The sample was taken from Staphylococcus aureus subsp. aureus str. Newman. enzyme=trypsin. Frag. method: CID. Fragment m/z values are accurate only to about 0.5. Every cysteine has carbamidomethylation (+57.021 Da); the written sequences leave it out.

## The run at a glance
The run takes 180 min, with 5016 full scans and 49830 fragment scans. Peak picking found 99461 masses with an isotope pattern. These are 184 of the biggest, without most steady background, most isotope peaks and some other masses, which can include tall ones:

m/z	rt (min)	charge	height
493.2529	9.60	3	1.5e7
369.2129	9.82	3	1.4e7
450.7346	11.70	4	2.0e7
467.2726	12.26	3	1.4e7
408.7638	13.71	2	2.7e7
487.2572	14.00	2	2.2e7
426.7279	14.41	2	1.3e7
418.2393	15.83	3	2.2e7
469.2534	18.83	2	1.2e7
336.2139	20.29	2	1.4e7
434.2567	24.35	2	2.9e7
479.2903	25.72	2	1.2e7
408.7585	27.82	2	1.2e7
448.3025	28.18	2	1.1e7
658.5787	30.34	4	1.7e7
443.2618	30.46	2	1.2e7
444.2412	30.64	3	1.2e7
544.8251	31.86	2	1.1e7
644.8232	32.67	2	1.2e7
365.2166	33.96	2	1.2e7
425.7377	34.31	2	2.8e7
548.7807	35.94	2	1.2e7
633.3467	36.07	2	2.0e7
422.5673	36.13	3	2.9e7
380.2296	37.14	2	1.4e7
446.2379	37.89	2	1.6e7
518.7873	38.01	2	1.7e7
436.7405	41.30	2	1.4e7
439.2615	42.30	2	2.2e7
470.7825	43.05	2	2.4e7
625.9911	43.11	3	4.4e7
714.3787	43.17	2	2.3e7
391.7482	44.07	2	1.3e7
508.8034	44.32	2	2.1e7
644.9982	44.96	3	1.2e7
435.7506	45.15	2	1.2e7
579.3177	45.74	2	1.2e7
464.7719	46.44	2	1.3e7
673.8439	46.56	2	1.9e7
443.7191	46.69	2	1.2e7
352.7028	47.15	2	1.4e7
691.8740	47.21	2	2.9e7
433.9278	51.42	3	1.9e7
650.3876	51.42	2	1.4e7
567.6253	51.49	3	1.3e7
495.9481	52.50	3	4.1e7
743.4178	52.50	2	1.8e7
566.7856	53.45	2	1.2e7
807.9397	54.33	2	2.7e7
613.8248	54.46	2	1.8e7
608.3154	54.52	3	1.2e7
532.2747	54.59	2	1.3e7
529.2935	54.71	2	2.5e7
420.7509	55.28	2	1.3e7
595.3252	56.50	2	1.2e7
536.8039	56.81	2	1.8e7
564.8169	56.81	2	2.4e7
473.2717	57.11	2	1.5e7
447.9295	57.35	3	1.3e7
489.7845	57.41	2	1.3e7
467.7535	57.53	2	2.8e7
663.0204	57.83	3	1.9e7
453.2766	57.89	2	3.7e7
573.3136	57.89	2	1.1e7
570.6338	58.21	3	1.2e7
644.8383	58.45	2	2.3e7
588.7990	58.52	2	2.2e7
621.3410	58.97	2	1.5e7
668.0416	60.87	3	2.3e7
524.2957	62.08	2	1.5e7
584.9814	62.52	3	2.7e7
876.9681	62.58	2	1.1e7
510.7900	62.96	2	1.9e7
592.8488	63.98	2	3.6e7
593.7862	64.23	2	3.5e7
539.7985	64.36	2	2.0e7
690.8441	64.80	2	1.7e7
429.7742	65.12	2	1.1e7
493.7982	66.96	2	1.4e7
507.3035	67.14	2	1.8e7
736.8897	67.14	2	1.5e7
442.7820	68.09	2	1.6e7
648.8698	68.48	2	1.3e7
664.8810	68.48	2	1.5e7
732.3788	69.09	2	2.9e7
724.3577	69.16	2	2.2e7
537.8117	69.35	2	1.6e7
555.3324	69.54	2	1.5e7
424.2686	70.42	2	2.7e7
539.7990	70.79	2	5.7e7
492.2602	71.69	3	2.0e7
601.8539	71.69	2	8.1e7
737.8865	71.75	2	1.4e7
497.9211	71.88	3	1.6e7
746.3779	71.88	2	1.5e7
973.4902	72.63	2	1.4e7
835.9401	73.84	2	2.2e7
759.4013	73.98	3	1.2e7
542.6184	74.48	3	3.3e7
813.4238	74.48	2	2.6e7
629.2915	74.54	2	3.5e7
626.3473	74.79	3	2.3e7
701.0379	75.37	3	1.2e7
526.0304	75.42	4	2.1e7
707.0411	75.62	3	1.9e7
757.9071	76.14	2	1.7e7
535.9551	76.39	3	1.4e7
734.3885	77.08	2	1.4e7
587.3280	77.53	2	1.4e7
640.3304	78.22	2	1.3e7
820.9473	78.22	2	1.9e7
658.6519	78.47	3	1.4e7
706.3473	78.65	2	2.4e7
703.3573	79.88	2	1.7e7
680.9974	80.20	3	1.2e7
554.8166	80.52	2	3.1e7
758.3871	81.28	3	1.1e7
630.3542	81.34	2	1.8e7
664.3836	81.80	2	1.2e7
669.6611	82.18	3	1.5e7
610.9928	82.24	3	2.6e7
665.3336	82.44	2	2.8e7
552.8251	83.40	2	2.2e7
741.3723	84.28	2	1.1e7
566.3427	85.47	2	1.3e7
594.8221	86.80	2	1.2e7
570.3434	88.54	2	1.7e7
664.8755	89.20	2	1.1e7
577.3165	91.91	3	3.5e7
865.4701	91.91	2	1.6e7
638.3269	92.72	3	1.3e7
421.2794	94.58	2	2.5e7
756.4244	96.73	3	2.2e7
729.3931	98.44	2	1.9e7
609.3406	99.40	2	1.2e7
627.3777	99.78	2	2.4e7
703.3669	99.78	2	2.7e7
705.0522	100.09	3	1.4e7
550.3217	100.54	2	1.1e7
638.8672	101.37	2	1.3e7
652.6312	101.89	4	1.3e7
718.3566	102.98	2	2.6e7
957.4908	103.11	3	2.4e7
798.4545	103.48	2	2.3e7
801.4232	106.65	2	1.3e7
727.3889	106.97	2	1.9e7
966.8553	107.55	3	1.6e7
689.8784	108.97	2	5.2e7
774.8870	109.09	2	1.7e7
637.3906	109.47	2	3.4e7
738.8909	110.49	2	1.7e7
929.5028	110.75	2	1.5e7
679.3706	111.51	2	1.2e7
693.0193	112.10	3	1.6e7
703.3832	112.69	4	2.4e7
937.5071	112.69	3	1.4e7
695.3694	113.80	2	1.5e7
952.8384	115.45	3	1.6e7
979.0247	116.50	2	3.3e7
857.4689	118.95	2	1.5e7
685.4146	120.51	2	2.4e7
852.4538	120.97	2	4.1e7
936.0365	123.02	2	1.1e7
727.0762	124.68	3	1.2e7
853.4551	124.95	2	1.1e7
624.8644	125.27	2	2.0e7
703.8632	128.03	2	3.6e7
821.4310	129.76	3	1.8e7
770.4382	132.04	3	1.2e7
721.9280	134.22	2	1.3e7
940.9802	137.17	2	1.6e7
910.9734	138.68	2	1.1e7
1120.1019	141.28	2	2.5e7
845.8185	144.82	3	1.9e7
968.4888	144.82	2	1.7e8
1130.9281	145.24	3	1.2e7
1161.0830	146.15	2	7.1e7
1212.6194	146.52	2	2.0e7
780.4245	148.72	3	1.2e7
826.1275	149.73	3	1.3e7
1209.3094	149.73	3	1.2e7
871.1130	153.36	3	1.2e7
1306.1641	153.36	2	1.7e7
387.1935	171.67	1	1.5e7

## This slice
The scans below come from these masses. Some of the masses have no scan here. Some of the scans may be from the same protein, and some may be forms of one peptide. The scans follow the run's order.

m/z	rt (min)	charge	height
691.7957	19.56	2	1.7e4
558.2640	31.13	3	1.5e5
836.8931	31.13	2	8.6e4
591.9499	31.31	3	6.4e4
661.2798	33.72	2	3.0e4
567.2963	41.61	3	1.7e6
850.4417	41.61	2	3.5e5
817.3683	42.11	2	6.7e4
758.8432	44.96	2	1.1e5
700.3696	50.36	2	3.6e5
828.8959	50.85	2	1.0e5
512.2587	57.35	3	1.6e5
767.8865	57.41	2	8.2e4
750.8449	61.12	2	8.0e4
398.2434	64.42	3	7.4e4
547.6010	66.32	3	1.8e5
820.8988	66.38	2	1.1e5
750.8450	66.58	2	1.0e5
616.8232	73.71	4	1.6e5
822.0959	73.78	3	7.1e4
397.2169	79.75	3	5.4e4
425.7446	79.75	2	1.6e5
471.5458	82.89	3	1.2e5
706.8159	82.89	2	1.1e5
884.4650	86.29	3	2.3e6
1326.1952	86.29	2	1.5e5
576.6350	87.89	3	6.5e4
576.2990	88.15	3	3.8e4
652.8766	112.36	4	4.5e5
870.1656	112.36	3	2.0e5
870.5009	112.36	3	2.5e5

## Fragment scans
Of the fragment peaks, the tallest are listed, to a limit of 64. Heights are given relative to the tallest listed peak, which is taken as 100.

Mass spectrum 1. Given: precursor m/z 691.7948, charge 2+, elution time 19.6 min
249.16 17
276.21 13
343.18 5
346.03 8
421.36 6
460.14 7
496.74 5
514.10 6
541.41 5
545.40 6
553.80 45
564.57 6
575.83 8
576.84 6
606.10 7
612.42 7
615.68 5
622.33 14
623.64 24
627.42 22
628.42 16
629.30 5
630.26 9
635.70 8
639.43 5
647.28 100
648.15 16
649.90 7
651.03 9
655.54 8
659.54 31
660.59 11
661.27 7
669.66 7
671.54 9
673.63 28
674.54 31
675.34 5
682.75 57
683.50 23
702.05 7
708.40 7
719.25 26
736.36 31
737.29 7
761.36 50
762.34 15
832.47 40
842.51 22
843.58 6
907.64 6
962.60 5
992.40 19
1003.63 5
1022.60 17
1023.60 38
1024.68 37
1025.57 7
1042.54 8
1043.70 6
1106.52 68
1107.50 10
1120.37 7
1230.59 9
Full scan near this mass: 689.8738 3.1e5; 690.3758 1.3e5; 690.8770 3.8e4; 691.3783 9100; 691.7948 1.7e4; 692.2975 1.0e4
Marked peaks: 421.36 is y3; 647.28 is y5; 761.36 is y6; 832.47 is y7; 992.40 is y8; 496.74 is y8(2+); 1106.52 is y9; 553.80 is y9(2+); 622.33 is b5; 736.36 is b6; 630.26 is y5-17; 719.25 is b6-17; 249.16 is a2; 708.40 is a6; 682.75 is precursor-18(2+); 648.15 is y5 iso1; 737.29 is b6 iso1; 762.34 is y6 iso1; 1107.50 is y9 iso1
Possible peptides:
  YINCANPECNK, 0.99
Source protein: tRNA uridine(34) hydroxylase (trhO, A6QKH7)

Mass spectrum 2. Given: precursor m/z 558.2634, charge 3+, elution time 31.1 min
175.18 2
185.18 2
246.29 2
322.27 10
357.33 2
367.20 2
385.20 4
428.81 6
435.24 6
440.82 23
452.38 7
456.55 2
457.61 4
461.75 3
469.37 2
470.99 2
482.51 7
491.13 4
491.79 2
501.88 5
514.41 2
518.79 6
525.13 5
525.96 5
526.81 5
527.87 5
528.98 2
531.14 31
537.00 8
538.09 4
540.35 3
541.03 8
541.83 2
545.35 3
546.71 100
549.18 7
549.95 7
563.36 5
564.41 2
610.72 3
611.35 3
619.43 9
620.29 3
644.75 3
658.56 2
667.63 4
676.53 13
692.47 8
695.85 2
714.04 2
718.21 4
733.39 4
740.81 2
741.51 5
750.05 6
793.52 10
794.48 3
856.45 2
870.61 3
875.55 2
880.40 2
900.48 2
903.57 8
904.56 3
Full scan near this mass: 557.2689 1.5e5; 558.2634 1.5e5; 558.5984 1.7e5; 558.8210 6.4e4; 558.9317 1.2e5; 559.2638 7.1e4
Marked peaks: 175.18 is y1; 322.27 is y2; 563.36 is y4; 692.47 is y5; 793.52 is y6; 385.20 is b3; 619.43 is b5; 733.39 is b6; 880.40 is b7; 440.82 is b7(2+); 676.53 is b11(2+); 545.35 is y4-18; 546.71 is b9-18(2+); 564.41 is y4 iso1; 620.29 is b5 iso1; 794.48 is y6 iso1
Possible peptides:
  RVESM[Oxidation]NM[Oxidation]TEQIFR, 0.99
Source protein: Transcription termination/antitermination protein NusG (nusG, P0C1S3)

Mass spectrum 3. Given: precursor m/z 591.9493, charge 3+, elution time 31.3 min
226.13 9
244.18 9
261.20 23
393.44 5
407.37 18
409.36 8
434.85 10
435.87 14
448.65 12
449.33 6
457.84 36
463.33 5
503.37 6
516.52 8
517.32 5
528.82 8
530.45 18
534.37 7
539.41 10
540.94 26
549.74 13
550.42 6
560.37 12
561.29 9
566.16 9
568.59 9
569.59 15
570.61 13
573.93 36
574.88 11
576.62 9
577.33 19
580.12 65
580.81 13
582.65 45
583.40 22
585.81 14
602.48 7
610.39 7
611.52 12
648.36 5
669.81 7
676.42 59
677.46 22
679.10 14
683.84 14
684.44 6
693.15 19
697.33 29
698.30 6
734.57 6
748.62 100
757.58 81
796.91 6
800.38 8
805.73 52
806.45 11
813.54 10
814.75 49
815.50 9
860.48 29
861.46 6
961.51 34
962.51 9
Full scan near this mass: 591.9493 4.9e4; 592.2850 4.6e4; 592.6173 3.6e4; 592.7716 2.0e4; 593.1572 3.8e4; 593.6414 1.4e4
Marked peaks: 261.20 is y2; 610.39 is y5; 697.33 is y6; 860.48 is y7; 961.51 is y8; 549.74 is y9(2+); 577.33 is b4; 676.42 is b5; 813.54 is b6; 407.37 is b6(2+); 457.84 is b7(2+); 539.41 is b8(2+); 582.65 is b9(2+); 611.52 is b10(2+); 693.15 is b11(2+); 757.58 is b12(2+); 814.75 is b13(2+); 244.18 is y2-17; 540.94 is y9-18(2+); 800.38 is y13-18(2+); 530.45 is b8-18(2+); 573.93 is b9-18(2+); 602.48 is b10-18(2+); 683.84 is b11-18(2+); 748.62 is b12-18(2+); 648.36 is a5; 677.46 is b5 iso1; 698.30 is y6 iso1; 861.46 is y7 iso1; 962.51 is y8 iso1
Possible peptides:
  RWYAVHTYSGYENK, 0.99
Source protein: Transcription termination/antitermination protein NusG (nusG, P0C1S3)

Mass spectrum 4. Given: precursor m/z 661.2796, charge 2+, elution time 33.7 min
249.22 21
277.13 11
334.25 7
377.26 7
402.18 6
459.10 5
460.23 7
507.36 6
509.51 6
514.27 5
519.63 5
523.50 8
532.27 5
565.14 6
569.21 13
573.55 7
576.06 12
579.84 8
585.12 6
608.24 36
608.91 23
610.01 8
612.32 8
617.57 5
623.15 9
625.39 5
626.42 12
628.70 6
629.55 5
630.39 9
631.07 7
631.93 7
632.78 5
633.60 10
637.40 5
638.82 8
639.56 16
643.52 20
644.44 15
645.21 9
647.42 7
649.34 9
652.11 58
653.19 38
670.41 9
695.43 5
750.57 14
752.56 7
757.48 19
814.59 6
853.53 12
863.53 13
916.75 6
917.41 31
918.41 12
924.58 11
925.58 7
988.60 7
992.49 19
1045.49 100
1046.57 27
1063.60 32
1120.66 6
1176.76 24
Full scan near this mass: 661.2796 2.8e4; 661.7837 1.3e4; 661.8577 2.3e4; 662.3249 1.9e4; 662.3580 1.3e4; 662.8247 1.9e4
Marked peaks: 507.36 is y4; 670.41 is y5; 757.48 is y6; 917.41 is y7; 988.60 is y8; 1045.49 is y9; 523.50 is y9(2+); 579.84 is y10(2+); 277.13 is b2; 334.25 is b3; 565.14 is b5; 249.22 is a2; 377.26 is a4; 918.41 is y7 iso1; 1046.57 is y9 iso1
Possible peptides:
  YLGACSYECAK, 0.99
Source protein: tRNA uridine(34) hydroxylase (trhO, A6QKH7)

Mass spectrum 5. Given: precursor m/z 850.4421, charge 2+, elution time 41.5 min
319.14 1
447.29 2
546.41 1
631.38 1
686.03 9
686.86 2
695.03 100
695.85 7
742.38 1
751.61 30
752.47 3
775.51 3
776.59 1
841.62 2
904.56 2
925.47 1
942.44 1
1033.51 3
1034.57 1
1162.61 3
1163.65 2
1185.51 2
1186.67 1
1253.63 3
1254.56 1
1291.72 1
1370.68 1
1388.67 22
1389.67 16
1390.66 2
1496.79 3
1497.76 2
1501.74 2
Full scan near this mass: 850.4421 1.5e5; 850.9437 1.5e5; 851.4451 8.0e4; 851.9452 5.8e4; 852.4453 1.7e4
Marked peaks: 447.29 is y4; 546.41 is y5; 775.51 is y7; 1033.51 is y9; 1162.61 is y10; 1388.67 is y12; 695.03 is y12(2+); 751.61 is y13(2+); 925.47 is b8; 1253.63 is b11; 1496.79 is b13; 1370.68 is y12-18; 686.03 is y12-18(2+); 776.59 is y7 iso1; 1034.57 is y9 iso1; 1163.65 is y10 iso1; 1254.56 is b11 iso1; 1389.67 is y12 iso1; 1497.76 is b13 iso1
Possible peptides:
  VVIPEEEETQVKDGK, 0.99
Source protein: Transcription termination/antitermination protein NusG (nusG, P0C1S3)

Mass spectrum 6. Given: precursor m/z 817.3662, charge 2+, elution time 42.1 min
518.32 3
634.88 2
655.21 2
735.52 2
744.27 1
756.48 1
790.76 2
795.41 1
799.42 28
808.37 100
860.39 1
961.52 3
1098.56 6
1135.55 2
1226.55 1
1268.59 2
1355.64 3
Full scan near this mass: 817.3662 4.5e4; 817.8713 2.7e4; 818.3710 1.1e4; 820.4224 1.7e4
Marked peaks: 961.52 is y8; 1098.56 is y9; 634.88 is y11(2+); 518.32 is b4-18; 655.21 is b5-18; 756.48 is b6-18; 1226.55 is b10-18; 1355.64 is b11-18; 735.52 is b12-18(2+); 808.37 is precursor-18(2+)
Possible peptides:
  W[Oxidation]YAVHTYSGYENK, 0.40
  none of these, 0.60
Source protein: Transcription termination/antitermination protein NusG (nusG, P0C1S3), if the peptide is right

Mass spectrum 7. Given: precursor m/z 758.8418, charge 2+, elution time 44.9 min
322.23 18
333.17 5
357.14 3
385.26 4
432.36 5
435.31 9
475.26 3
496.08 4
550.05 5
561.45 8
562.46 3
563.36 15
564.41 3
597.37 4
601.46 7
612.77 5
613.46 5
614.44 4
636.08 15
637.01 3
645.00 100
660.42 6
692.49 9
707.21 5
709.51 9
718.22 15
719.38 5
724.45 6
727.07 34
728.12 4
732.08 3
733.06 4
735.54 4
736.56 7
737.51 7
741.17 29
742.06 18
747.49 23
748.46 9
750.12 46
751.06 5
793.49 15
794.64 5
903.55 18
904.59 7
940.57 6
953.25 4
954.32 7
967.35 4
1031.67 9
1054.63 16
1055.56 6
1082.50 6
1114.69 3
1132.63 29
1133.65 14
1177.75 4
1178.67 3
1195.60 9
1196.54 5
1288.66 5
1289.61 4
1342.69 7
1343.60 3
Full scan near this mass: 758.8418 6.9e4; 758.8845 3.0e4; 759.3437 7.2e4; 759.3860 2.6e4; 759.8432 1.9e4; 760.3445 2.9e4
Compared with scan 2, the neutral mass is about 156.10 Da lighter. Shared peaks include scan 2's y2, y4, y5 and y6. Moved by the same mass: that scan's b7 to 724.45 (b6 here).
Marked peaks: 322.23 is y2; 435.31 is y3; 563.36 is y4; 692.49 is y5; 793.49 is y6; 940.57 is y7; 1054.63 is y8; 601.46 is y9(2+); 1288.66 is y10; 645.00 is y10(2+); 709.51 is y11(2+); 724.45 is b6; 954.32 is b8; 1082.50 is b9; 1195.60 is b10; 1342.69 is b11; 636.08 is y10-18(2+); 707.21 is b6-17; 750.12 is precursor-18(2+); 564.41 is y4 iso1; 794.64 is y6 iso1; 1055.56 is y8 iso1; 1196.54 is b10 iso1; 1289.61 is y10 iso1; 1343.60 is b11 iso1
Possible peptides:
  VESM[Oxidation]NM[Oxidation]TEQIFR, 0.99
Source protein: Transcription termination/antitermination protein NusG (nusG, P0C1S3)

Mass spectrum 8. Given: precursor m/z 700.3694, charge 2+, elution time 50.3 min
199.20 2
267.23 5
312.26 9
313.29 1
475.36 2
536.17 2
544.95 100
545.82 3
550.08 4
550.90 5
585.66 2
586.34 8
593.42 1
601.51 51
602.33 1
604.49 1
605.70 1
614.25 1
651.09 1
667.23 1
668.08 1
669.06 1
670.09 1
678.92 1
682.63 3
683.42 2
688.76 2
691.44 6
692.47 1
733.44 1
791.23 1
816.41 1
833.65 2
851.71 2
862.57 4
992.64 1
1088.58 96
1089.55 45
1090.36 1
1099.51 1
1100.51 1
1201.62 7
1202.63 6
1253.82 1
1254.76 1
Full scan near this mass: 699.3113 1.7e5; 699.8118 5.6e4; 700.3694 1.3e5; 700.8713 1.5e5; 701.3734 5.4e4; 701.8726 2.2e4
Compared with scan 5, this peptide measures about 300.15 Da lighter. Shifted by that mass, divided by the ion's charge: that scan's y7 to 475.36 (y4 here), y10 to 862.57 (y7 here), y12 to 1088.58 (y9 here), y12(2+) to 544.95 (y9(2+) here), y13(2+) to 601.51 (y10(2+) here).
Marked peaks: 475.36 is y4; 862.57 is y7; 1088.58 is y9; 544.95 is y9(2+); 1201.62 is y10; 601.51 is y10(2+); 199.20 is b2; 312.26 is b3; 586.34 is y5-18; 691.44 is precursor-18(2+); 1089.55 is y9 iso1; 1202.63 is y10 iso1
Possible peptides:
  VVIPEEEETQVK, 0.99
Source protein: Transcription termination/antitermination protein NusG (nusG, P0C1S3)

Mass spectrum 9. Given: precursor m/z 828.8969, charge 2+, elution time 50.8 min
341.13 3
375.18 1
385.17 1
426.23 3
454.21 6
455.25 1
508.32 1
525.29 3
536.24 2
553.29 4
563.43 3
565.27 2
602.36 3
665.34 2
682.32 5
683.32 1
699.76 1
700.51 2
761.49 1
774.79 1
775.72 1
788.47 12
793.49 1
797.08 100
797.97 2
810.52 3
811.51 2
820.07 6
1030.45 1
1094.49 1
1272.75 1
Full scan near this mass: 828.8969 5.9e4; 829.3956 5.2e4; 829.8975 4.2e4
Marked peaks: 563.43 is y4; 1094.49 is b9; 454.21 is b4-18; 820.07 is precursor-18(2+)
Possible peptides:
  RVESMNM[Oxidation]TEQIFR, 0.65
  RVESM[Oxidation]NMTEQIFR, 0.25
The site of the modification is ambiguous.
Source protein: Transcription termination/antitermination protein NusG (nusG, P0C1S3)

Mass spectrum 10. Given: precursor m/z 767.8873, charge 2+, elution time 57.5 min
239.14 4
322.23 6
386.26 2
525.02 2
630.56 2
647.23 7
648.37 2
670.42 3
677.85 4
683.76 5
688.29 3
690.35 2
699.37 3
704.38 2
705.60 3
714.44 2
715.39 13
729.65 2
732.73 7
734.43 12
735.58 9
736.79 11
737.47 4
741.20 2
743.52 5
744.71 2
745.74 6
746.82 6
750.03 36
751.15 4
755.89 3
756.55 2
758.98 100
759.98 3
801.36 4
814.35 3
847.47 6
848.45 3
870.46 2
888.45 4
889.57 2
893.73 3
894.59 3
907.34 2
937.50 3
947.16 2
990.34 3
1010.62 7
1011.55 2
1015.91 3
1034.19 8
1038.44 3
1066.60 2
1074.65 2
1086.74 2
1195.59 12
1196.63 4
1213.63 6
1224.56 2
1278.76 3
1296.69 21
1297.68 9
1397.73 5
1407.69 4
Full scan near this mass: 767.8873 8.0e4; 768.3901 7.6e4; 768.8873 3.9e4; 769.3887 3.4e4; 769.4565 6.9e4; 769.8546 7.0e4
Marked peaks: 647.23 is y5; 734.43 is y6; 847.47 is y7; 1010.62 is y8; 1195.59 is y10; 1296.69 is y11; 1397.73 is y12; 699.37 is y12(2+); 239.14 is b2; 688.29 is b6; 801.36 is b7; 888.45 is b8; 1213.63 is b11; 1278.76 is y11-18; 670.42 is b6-18; 870.46 is b8-18; 1066.60 is b10-18; 758.98 is precursor-18(2+); 648.37 is y5 iso1; 848.45 is y7 iso1; 889.57 is b8 iso1; 1011.55 is y8 iso1; 1297.68 is y11 iso1
Possible peptides:
  HTTGQYLSPVEFR, 0.99
Source protein: tRNA uridine(34) hydroxylase (trhO, A6QKH7)

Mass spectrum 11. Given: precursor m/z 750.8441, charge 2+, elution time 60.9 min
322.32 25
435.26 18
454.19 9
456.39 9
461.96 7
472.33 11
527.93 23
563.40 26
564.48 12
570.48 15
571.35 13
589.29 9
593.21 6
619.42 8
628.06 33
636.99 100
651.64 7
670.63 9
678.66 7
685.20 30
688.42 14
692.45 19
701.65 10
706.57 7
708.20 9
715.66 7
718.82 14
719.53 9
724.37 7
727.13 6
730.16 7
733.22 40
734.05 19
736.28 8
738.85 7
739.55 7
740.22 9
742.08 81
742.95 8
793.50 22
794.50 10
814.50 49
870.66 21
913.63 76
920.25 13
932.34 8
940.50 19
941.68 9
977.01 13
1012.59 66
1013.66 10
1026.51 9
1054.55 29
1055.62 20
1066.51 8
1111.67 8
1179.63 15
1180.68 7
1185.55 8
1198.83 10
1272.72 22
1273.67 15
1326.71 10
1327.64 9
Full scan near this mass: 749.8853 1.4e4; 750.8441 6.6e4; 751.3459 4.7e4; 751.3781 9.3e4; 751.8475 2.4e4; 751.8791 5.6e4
Relative to scan 7, the neutral mass is about 16.00 Da lighter. The peaks in common include scan 7's y2, y3, y4, y5, y6, y7 and y8. Shifted by that mass, divided by the ion's charge: that scan's b6 to 708.20, b9 to 1066.51, b10 to 1179.63, b11 to 1326.71, y9(2+) to 593.21.
Marked peaks: 322.32 is y2; 435.26 is y3; 563.40 is y4; 692.45 is y5; 793.50 is y6; 940.50 is y7; 1054.55 is y8; 527.93 is y8(2+); 1185.55 is y9; 593.21 is y9(2+); 1272.72 is y10; 636.99 is y10(2+); 701.65 is y11(2+); 708.20 is b6; 1066.51 is b9; 1179.63 is b10; 1326.71 is b11; 461.96 is y7-18(2+); 628.06 is y10-18(2+); 742.08 is precursor-18(2+); 564.48 is y4 iso1; 794.50 is y6 iso1; 941.68 is y7 iso1; 1055.62 is y8 iso1; 1180.68 is b10 iso1; 1273.67 is y10 iso1; 1327.64 is b11 iso1
Possible peptides:
  VESMNM[Oxidation]TEQIFR, 0.99
Source protein: Transcription termination/antitermination protein NusG (nusG, P0C1S3)

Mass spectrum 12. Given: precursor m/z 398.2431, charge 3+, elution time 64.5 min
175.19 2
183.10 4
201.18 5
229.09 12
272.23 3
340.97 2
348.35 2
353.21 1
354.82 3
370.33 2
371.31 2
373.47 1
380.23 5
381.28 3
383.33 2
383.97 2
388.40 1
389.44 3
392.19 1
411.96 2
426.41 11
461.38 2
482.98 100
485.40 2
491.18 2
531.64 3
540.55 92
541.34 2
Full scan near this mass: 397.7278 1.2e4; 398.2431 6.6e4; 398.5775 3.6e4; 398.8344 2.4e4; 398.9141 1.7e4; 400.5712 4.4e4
Marked peaks: 175.19 is y1; 272.23 is y2; 485.40 is y4; 426.41 is y7(2+); 482.98 is y8(2+); 540.55 is y9(2+); 229.09 is b2; 354.82 is b6(2+); 411.96 is b7(2+); 201.18 is a2
Possible peptides:
  IDIRPLNVPR, 0.99
Source protein: Glyoxalase (NWMN_1105, A0A0H3K8B1)

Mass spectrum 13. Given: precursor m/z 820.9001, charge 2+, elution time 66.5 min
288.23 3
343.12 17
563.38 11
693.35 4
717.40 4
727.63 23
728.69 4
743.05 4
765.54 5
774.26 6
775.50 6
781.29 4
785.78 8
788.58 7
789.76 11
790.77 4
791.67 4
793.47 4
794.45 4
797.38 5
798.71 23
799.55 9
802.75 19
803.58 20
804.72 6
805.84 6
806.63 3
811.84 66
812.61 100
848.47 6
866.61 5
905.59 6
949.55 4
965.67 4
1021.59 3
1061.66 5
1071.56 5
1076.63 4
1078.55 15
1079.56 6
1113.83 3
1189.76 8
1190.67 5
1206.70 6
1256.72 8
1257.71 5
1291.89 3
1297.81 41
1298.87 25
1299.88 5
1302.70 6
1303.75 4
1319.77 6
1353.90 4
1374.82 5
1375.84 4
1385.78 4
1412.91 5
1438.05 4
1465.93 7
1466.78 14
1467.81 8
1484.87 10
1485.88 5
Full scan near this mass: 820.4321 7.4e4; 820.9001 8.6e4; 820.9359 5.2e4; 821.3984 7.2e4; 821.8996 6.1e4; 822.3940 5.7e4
Compared with scan 2, the neutral mass is about 31.98 Da lighter. Recurring here: scan 2's y4 and y6. Shifted by that mass: that scan's b7 to 848.47.
Marked peaks: 563.38 is y4; 793.47 is y6; 1256.72 is y10; 1385.78 is y11; 1484.87 is y12; 743.05 is y12(2+); 717.40 is b6; 848.47 is b7; 949.55 is b8; 1078.55 is b9; 1206.70 is b10; 1319.77 is b11; 1466.78 is b12; 1021.59 is y8-17; 1061.66 is b9-17; 1302.70 is b11-17; 811.84 is precursor-18(2+); 1079.56 is b9 iso1; 1257.71 is y10 iso1; 1303.75 is b11-17 iso1; 1467.81 is b12 iso1; 1485.88 is y12 iso1
Possible peptides:
  RVESMNMTEQIFR, 0.99
Source protein: Transcription termination/antitermination protein NusG (nusG, P0C1S3)

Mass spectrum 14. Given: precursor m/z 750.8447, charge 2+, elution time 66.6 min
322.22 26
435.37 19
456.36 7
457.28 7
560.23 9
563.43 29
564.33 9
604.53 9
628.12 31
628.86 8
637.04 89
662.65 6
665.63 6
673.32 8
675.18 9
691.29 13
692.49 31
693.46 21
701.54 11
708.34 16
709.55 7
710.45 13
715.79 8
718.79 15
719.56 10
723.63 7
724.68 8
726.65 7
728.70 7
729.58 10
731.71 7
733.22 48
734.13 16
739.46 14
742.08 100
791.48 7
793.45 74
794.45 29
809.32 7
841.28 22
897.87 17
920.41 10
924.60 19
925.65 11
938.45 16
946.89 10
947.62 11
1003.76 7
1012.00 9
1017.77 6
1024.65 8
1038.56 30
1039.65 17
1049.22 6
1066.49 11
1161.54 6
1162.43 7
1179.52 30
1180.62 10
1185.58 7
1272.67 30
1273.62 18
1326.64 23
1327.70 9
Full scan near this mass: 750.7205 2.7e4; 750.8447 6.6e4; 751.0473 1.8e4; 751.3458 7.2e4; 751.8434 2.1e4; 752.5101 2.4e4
The same precursor as scan 11, but 6 min later. A modification may sit on another residue here, which would move the fragments between the two sites. Shared peaks include that scan's y3, y4, y5, y6, y9, y10, y10(2+) and y11(2+).
Marked peaks: 322.22 is y2; 435.37 is y3; 563.43 is y4; 692.49 is y5; 793.45 is y6; 924.60 is y7; 1038.56 is y8; 1185.58 is y9; 1272.67 is y10; 637.04 is y10(2+); 701.54 is y11(2+); 708.34 is b6; 809.32 is b7; 938.45 is b8; 1066.49 is b9; 1179.52 is b10; 1326.64 is b11; 560.23 is b5-17; 691.29 is b6-17; 791.48 is b7-18; 920.41 is b8-18; 1161.54 is b10-18; 1162.43 is b10-17; 742.08 is precursor-18(2+); 564.33 is y4 iso1; 794.45 is y6 iso1; 925.65 is y7 iso1; 1039.65 is y8 iso1; 1180.62 is b10 iso1; 1273.62 is y10 iso1; 1327.70 is b11 iso1
Possible peptides:
  VESM[Oxidation]NMTEQIFR, 0.99
Source protein: Transcription termination/antitermination protein NusG (nusG, P0C1S3)

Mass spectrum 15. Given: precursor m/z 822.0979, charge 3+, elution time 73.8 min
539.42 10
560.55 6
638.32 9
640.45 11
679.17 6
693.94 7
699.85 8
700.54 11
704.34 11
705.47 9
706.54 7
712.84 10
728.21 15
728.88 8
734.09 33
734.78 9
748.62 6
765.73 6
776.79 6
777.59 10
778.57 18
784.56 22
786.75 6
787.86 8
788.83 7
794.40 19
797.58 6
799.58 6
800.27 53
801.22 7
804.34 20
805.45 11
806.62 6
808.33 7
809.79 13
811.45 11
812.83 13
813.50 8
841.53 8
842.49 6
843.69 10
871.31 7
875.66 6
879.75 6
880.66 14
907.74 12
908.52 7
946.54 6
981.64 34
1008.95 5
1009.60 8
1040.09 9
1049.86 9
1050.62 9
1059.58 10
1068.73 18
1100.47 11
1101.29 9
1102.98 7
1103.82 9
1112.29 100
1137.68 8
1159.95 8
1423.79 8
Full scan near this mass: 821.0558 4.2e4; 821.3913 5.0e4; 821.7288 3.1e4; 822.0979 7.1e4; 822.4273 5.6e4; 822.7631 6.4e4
Marked peaks: 638.32 is y5; 880.66 is y7; 1009.60 is y8; 1137.68 is y9; 1040.09 is y18(2+); 1068.73 is y19(2+); 712.84 is y19(3+); 1112.29 is y20(2+); 728.21 is b14(2+); 1159.95 is b21(2+); 1059.58 is y19-18(2+)
Possible peptides:
  IKSGPFANQVGEVQEIETDKFK, 0.90
Source protein: Transcription termination/antitermination protein NusG (nusG, P0C1S3)

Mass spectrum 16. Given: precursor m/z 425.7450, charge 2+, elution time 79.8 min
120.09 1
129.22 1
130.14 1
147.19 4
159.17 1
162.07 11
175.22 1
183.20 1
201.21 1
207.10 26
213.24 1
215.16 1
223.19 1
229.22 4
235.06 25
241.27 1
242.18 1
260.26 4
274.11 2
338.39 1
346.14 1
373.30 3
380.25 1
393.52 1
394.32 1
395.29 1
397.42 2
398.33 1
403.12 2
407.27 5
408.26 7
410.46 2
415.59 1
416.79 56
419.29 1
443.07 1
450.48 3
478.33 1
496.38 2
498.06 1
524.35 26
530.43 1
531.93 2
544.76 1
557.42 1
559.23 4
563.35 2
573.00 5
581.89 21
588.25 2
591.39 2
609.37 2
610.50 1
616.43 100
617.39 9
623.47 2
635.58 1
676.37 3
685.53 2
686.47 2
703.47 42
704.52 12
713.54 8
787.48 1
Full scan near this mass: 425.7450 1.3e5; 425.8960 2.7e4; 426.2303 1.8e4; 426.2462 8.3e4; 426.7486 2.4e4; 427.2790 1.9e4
Marked peaks: 147.19 is y1; 260.26 is y2; 373.30 is y3; 616.43 is y5; 703.47 is y6; 235.06 is b2; 591.39 is b5; 685.53 is y6-18; 207.10 is a2; 676.37 is a6; 416.79 is precursor-18(2+); 617.39 is y5 iso1
Possible peptides:
  FSGWLLK, 0.99
Source protein: tRNA uridine(34) hydroxylase (trhO, A6QKH7)

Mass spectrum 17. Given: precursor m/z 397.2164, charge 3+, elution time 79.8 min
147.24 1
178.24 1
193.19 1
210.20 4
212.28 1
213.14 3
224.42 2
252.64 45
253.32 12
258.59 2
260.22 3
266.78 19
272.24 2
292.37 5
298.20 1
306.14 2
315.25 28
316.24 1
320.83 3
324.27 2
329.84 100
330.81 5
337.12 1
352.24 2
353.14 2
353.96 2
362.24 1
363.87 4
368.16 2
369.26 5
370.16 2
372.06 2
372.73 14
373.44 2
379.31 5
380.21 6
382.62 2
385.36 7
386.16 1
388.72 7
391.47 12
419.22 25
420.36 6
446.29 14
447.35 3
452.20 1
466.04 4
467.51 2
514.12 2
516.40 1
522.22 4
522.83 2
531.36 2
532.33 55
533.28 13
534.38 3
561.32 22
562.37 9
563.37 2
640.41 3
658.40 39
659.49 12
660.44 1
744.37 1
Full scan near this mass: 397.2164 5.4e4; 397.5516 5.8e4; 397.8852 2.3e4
Marked peaks: 260.22 is y2; 446.29 is y3; 561.32 is y4; 658.40 is y5; 329.84 is y5(2+); 419.22 is b3; 210.20 is b3(2+); 532.33 is b4; 266.78 is b4(2+); 315.25 is b5(2+); 372.73 is b6(2+); 640.41 is y5-18; 320.83 is y5-18(2+); 391.47 is precursor-18(3+); 420.36 is b3 iso1; 447.35 is y3 iso1; 533.28 is b4 iso1; 562.37 is y4 iso1; 659.49 is y5 iso1
Possible peptides:
  FRDLPDWIK, 0.99
Source protein: tRNA uridine(34) hydroxylase (trhO, A6QKH7)

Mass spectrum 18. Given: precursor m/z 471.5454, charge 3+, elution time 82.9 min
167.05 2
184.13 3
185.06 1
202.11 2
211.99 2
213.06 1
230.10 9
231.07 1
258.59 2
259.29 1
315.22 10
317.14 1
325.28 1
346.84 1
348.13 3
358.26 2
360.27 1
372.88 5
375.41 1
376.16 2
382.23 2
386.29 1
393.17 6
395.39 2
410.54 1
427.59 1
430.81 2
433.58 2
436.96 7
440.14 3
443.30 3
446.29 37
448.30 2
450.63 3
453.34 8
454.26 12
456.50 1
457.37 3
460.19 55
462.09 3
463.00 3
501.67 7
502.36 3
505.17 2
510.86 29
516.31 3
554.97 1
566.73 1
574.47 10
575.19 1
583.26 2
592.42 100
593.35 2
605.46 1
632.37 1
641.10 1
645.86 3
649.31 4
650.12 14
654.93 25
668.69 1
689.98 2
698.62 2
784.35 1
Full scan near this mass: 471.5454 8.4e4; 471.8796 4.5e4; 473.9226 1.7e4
Marked peaks: 516.31 is y4; 315.22 is y5(2+); 372.88 is y6(2+); 446.29 is y7(2+); 510.86 is y8(2+); 592.42 is y9(2+); 650.12 is y10(2+); 230.10 is b2; 393.17 is b3; 211.99 is b2-18; 202.11 is a2
Possible peptides:
  NDYEFDLGHFR, 0.99
Source protein: tRNA uridine(34) hydroxylase (trhO, A6QKH7)

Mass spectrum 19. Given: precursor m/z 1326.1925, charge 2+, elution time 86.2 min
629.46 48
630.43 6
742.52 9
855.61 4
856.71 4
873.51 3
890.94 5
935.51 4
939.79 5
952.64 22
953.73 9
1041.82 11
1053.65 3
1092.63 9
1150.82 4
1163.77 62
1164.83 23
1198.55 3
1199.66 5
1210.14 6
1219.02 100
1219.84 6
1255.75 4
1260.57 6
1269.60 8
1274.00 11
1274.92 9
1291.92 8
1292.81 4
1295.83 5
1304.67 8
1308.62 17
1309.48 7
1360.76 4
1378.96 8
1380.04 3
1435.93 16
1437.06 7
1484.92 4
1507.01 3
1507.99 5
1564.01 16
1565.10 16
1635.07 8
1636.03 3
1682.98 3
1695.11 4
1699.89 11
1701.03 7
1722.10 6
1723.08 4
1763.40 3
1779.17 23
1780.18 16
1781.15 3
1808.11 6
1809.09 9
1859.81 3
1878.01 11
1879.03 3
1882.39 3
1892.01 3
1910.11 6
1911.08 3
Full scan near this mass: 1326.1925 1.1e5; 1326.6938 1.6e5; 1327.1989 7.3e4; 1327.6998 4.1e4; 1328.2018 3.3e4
Marked peaks: 629.46 is y5; 742.52 is y6; 952.64 is y8; 1163.77 is y10; 1291.92 is y11; 1378.96 is y12; 1435.93 is y13; 1507.01 is y14; 1564.01 is y15; 1635.07 is y16; 1722.10 is y17; 1779.17 is y18; 1878.01 is y19; 939.79 is y19(2+); 1041.82 is y21(2+); 1219.02 is y25(2+); 1269.60 is y26(2+); 873.51 is b9; 1360.76 is b16; 1699.89 is b19; 1910.11 is b21; 935.51 is y8-17; 1199.66 is b14-17; 1255.75 is b15-18; 1682.98 is b19-17; 1892.01 is b21-18; 1274.00 is y11-18 or b15; 630.43 is y5 iso1; 953.73 is y8 iso1; 1164.83 is y10 iso1; 1292.81 is y11 iso1; 1380.04 is y12 iso1; 1437.06 is y13 iso1; 1565.10 is y15 iso1; 1636.03 is y16 iso1; 1701.03 is b19 iso1; 1723.08 is y17 iso1; 1780.18 is y18 iso1; 1879.03 is y19 iso1; 1911.08 is b21 iso1
Possible peptides:
  NTPGVTGFVGSAGAGSKPNPLLPEEVR, 0.99
Source protein: Transcription termination/antitermination protein NusG (nusG, P0C1S3)

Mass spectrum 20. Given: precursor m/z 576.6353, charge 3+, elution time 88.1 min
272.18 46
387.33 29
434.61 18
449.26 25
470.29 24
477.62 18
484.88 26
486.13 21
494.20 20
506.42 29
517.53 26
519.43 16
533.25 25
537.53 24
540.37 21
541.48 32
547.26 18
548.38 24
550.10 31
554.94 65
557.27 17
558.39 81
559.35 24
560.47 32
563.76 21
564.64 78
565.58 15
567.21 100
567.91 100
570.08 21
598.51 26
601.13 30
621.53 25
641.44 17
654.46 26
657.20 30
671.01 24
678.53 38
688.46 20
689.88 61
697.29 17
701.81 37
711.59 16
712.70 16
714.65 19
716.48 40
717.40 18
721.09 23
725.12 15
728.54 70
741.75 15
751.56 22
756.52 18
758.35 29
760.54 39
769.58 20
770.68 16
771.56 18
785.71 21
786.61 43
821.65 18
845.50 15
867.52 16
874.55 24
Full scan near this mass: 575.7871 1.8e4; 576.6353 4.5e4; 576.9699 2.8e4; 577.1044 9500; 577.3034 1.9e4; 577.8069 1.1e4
Marked peaks: 272.18 is y2; 387.33 is y3; 716.48 is y6; 845.50 is y7; 537.53 is y9(2+); 470.29 is b4; 541.48 is b5; 654.46 is b6; 769.58 is b7; 506.42 is b9(2+); 621.53 is b11(2+); 671.01 is b12(2+); 728.54 is b13(2+); 717.40 is y6 iso1
Possible peptides:
  KEIVALDLEDDVDPR selected as M+1, 0.99
Source protein: tRNA uridine(34) hydroxylase (trhO, A6QKH7)

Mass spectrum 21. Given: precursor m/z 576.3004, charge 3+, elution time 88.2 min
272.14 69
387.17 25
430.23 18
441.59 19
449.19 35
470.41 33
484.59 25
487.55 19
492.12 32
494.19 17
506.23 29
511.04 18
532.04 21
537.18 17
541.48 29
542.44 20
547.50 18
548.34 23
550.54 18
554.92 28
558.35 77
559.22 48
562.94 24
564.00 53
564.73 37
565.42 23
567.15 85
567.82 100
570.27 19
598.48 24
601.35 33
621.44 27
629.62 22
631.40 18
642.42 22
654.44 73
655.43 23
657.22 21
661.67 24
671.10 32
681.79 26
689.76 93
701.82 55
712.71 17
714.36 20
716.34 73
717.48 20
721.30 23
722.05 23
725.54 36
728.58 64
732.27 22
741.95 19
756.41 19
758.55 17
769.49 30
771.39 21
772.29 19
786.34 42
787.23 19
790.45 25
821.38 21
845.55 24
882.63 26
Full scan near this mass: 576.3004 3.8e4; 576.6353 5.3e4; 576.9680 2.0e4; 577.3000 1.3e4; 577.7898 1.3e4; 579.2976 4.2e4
Marked peaks: 272.14 is y2; 387.17 is y3; 601.35 is y5; 716.34 is y6; 537.18 is y9(2+); 629.62 is y11(2+); 470.41 is b4; 654.44 is b6; 769.49 is b7; 882.63 is b8; 506.23 is b9(2+); 564.00 is b10(2+); 621.44 is b11(2+); 671.10 is b12(2+); 728.58 is b13(2+); 655.43 is b6 iso1; 717.48 is y6 iso1
Possible peptides:
  KEIVALDLEDDVDPR, 0.99
Source protein: tRNA uridine(34) hydroxylase (trhO, A6QKH7)

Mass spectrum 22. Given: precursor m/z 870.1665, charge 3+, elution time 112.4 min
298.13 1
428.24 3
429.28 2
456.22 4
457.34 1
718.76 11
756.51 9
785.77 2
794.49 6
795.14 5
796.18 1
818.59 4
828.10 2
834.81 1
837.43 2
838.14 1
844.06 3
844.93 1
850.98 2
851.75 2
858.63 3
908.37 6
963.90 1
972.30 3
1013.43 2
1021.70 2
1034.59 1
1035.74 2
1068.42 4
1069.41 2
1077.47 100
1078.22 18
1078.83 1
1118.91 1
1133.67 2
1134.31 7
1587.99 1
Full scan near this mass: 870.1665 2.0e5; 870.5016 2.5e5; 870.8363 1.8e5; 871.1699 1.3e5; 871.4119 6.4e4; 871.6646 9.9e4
Marked peaks: 1587.99 is y15; 794.49 is y15(2+); 908.37 is y17(2+); 972.30 is y18(2+); 1077.47 is y20(2+); 718.76 is y20(3+); 756.51 is y21(3+)
Possible peptides:
  VGNALPLQNIPVGTVVHNIELKPGK selected as M+1, 0.90
Source protein: Large ribosomal subunit protein uL2 (rplB, A6QJ89)

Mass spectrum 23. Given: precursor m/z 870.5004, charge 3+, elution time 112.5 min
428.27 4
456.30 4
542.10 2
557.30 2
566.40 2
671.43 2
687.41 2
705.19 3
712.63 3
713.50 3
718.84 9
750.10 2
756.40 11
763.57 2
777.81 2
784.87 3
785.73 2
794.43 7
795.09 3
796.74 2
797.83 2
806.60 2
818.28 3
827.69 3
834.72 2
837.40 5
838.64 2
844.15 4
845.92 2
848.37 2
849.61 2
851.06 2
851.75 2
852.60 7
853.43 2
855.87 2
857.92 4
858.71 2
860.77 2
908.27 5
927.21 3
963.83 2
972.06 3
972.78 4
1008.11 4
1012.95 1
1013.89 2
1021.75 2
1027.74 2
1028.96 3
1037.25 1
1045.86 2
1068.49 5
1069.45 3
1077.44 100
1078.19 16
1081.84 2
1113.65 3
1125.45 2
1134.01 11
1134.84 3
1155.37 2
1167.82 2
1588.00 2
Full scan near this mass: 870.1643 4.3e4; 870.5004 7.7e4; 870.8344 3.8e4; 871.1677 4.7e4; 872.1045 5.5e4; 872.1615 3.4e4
Marked peaks: 851.06 is y15(2+); 1028.96 is y18(2+); 1077.44 is b19(2+); 718.84 is b19(3+)
Possible peptides:
  [Gln->pyro-Glu]-QNDLVKIDIRPLNVPRLVSHATK, 0.70
  none of these, 0.30
Source protein: Glyoxalase (NWMN_1105, A0A0H3K8B1) (or a close relative), if the peptide is right

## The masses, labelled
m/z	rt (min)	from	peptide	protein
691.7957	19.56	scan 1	YINCANPECNK	trhO
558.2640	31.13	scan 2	RVESM[Oxidation]NM[Oxidation]TEQIFR	nusG
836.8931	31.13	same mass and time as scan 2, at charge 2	RVESM[Oxidation]NM[Oxidation]TEQIFR	nusG
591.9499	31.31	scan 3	RWYAVHTYSGYENK	nusG
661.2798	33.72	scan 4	YLGACSYECAK	trhO
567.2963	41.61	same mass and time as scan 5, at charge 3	VVIPEEEETQVKDGK	nusG
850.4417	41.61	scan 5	VVIPEEEETQVKDGK	nusG
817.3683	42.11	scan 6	W[Oxidation]YAVHTYSGYENK (only a guess)	nusG, if the peptide is right
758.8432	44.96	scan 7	VESM[Oxidation]NM[Oxidation]TEQIFR	nusG
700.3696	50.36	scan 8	VVIPEEEETQVK	nusG
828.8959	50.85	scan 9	RVESMNM[Oxidation]TEQIFR (site uncertain)	nusG
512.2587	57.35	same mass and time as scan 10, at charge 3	HTTGQYLSPVEFR	trhO
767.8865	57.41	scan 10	HTTGQYLSPVEFR	trhO
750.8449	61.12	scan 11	VESMNM[Oxidation]TEQIFR	nusG
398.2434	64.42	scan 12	IDIRPLNVPR	Glyoxalase (A0A0H3K8B1)
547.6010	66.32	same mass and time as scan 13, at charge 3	RVESMNMTEQIFR	nusG
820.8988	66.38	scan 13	RVESMNMTEQIFR	nusG
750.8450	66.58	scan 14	VESM[Oxidation]NMTEQIFR	nusG
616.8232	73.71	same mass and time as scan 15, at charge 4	IKSGPFANQVGEVQEIETDKFK	nusG
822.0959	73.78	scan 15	IKSGPFANQVGEVQEIETDKFK	nusG
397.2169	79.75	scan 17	FRDLPDWIK	trhO
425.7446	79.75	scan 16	FSGWLLK	trhO
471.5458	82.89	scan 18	NDYEFDLGHFR	trhO
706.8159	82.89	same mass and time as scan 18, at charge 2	NDYEFDLGHFR	trhO
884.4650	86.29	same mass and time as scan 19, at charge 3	NTPGVTGFVGSAGAGSKPNPLLPEEVR	nusG
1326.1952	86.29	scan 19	NTPGVTGFVGSAGAGSKPNPLLPEEVR	nusG
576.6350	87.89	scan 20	KEIVALDLEDDVDPR selected as M+1	trhO
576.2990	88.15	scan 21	KEIVALDLEDDVDPR	trhO
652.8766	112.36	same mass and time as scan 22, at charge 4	VGNALPLQNIPVGTVVHNIELKPGK selected as M+1	rplB
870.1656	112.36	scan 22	VGNALPLQNIPVGTVVHNIELKPGK selected as M+1	rplB
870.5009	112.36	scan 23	[Gln->pyro-Glu]-QNDLVKIDIRPLNVPRLVSHATK (uncertain)	Glyoxalase (A0A0H3K8B1) (or a close relative), if the peptide is right

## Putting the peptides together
- Scans 1, 4, 10, 16, 17, 18, 20 and 21: 7 peptides of tRNA uridine(34) hydroxylase (trhO, A6QKH7). These scans cover residues 92-119, 134-144, 154-162, 186-192, 255-265 and 277-287 of its 318 residues.
- Scans 2, 3, 5, 7, 8, 9, 11, 13, 14, 15 and 19: 7 peptides of Transcription termination/antitermination protein NusG (nusG, P0C1S3). These scans cover residues 9-22, 30-57, 86-112 and 137-158 of its 182 residues. Scan 6 may belong here too.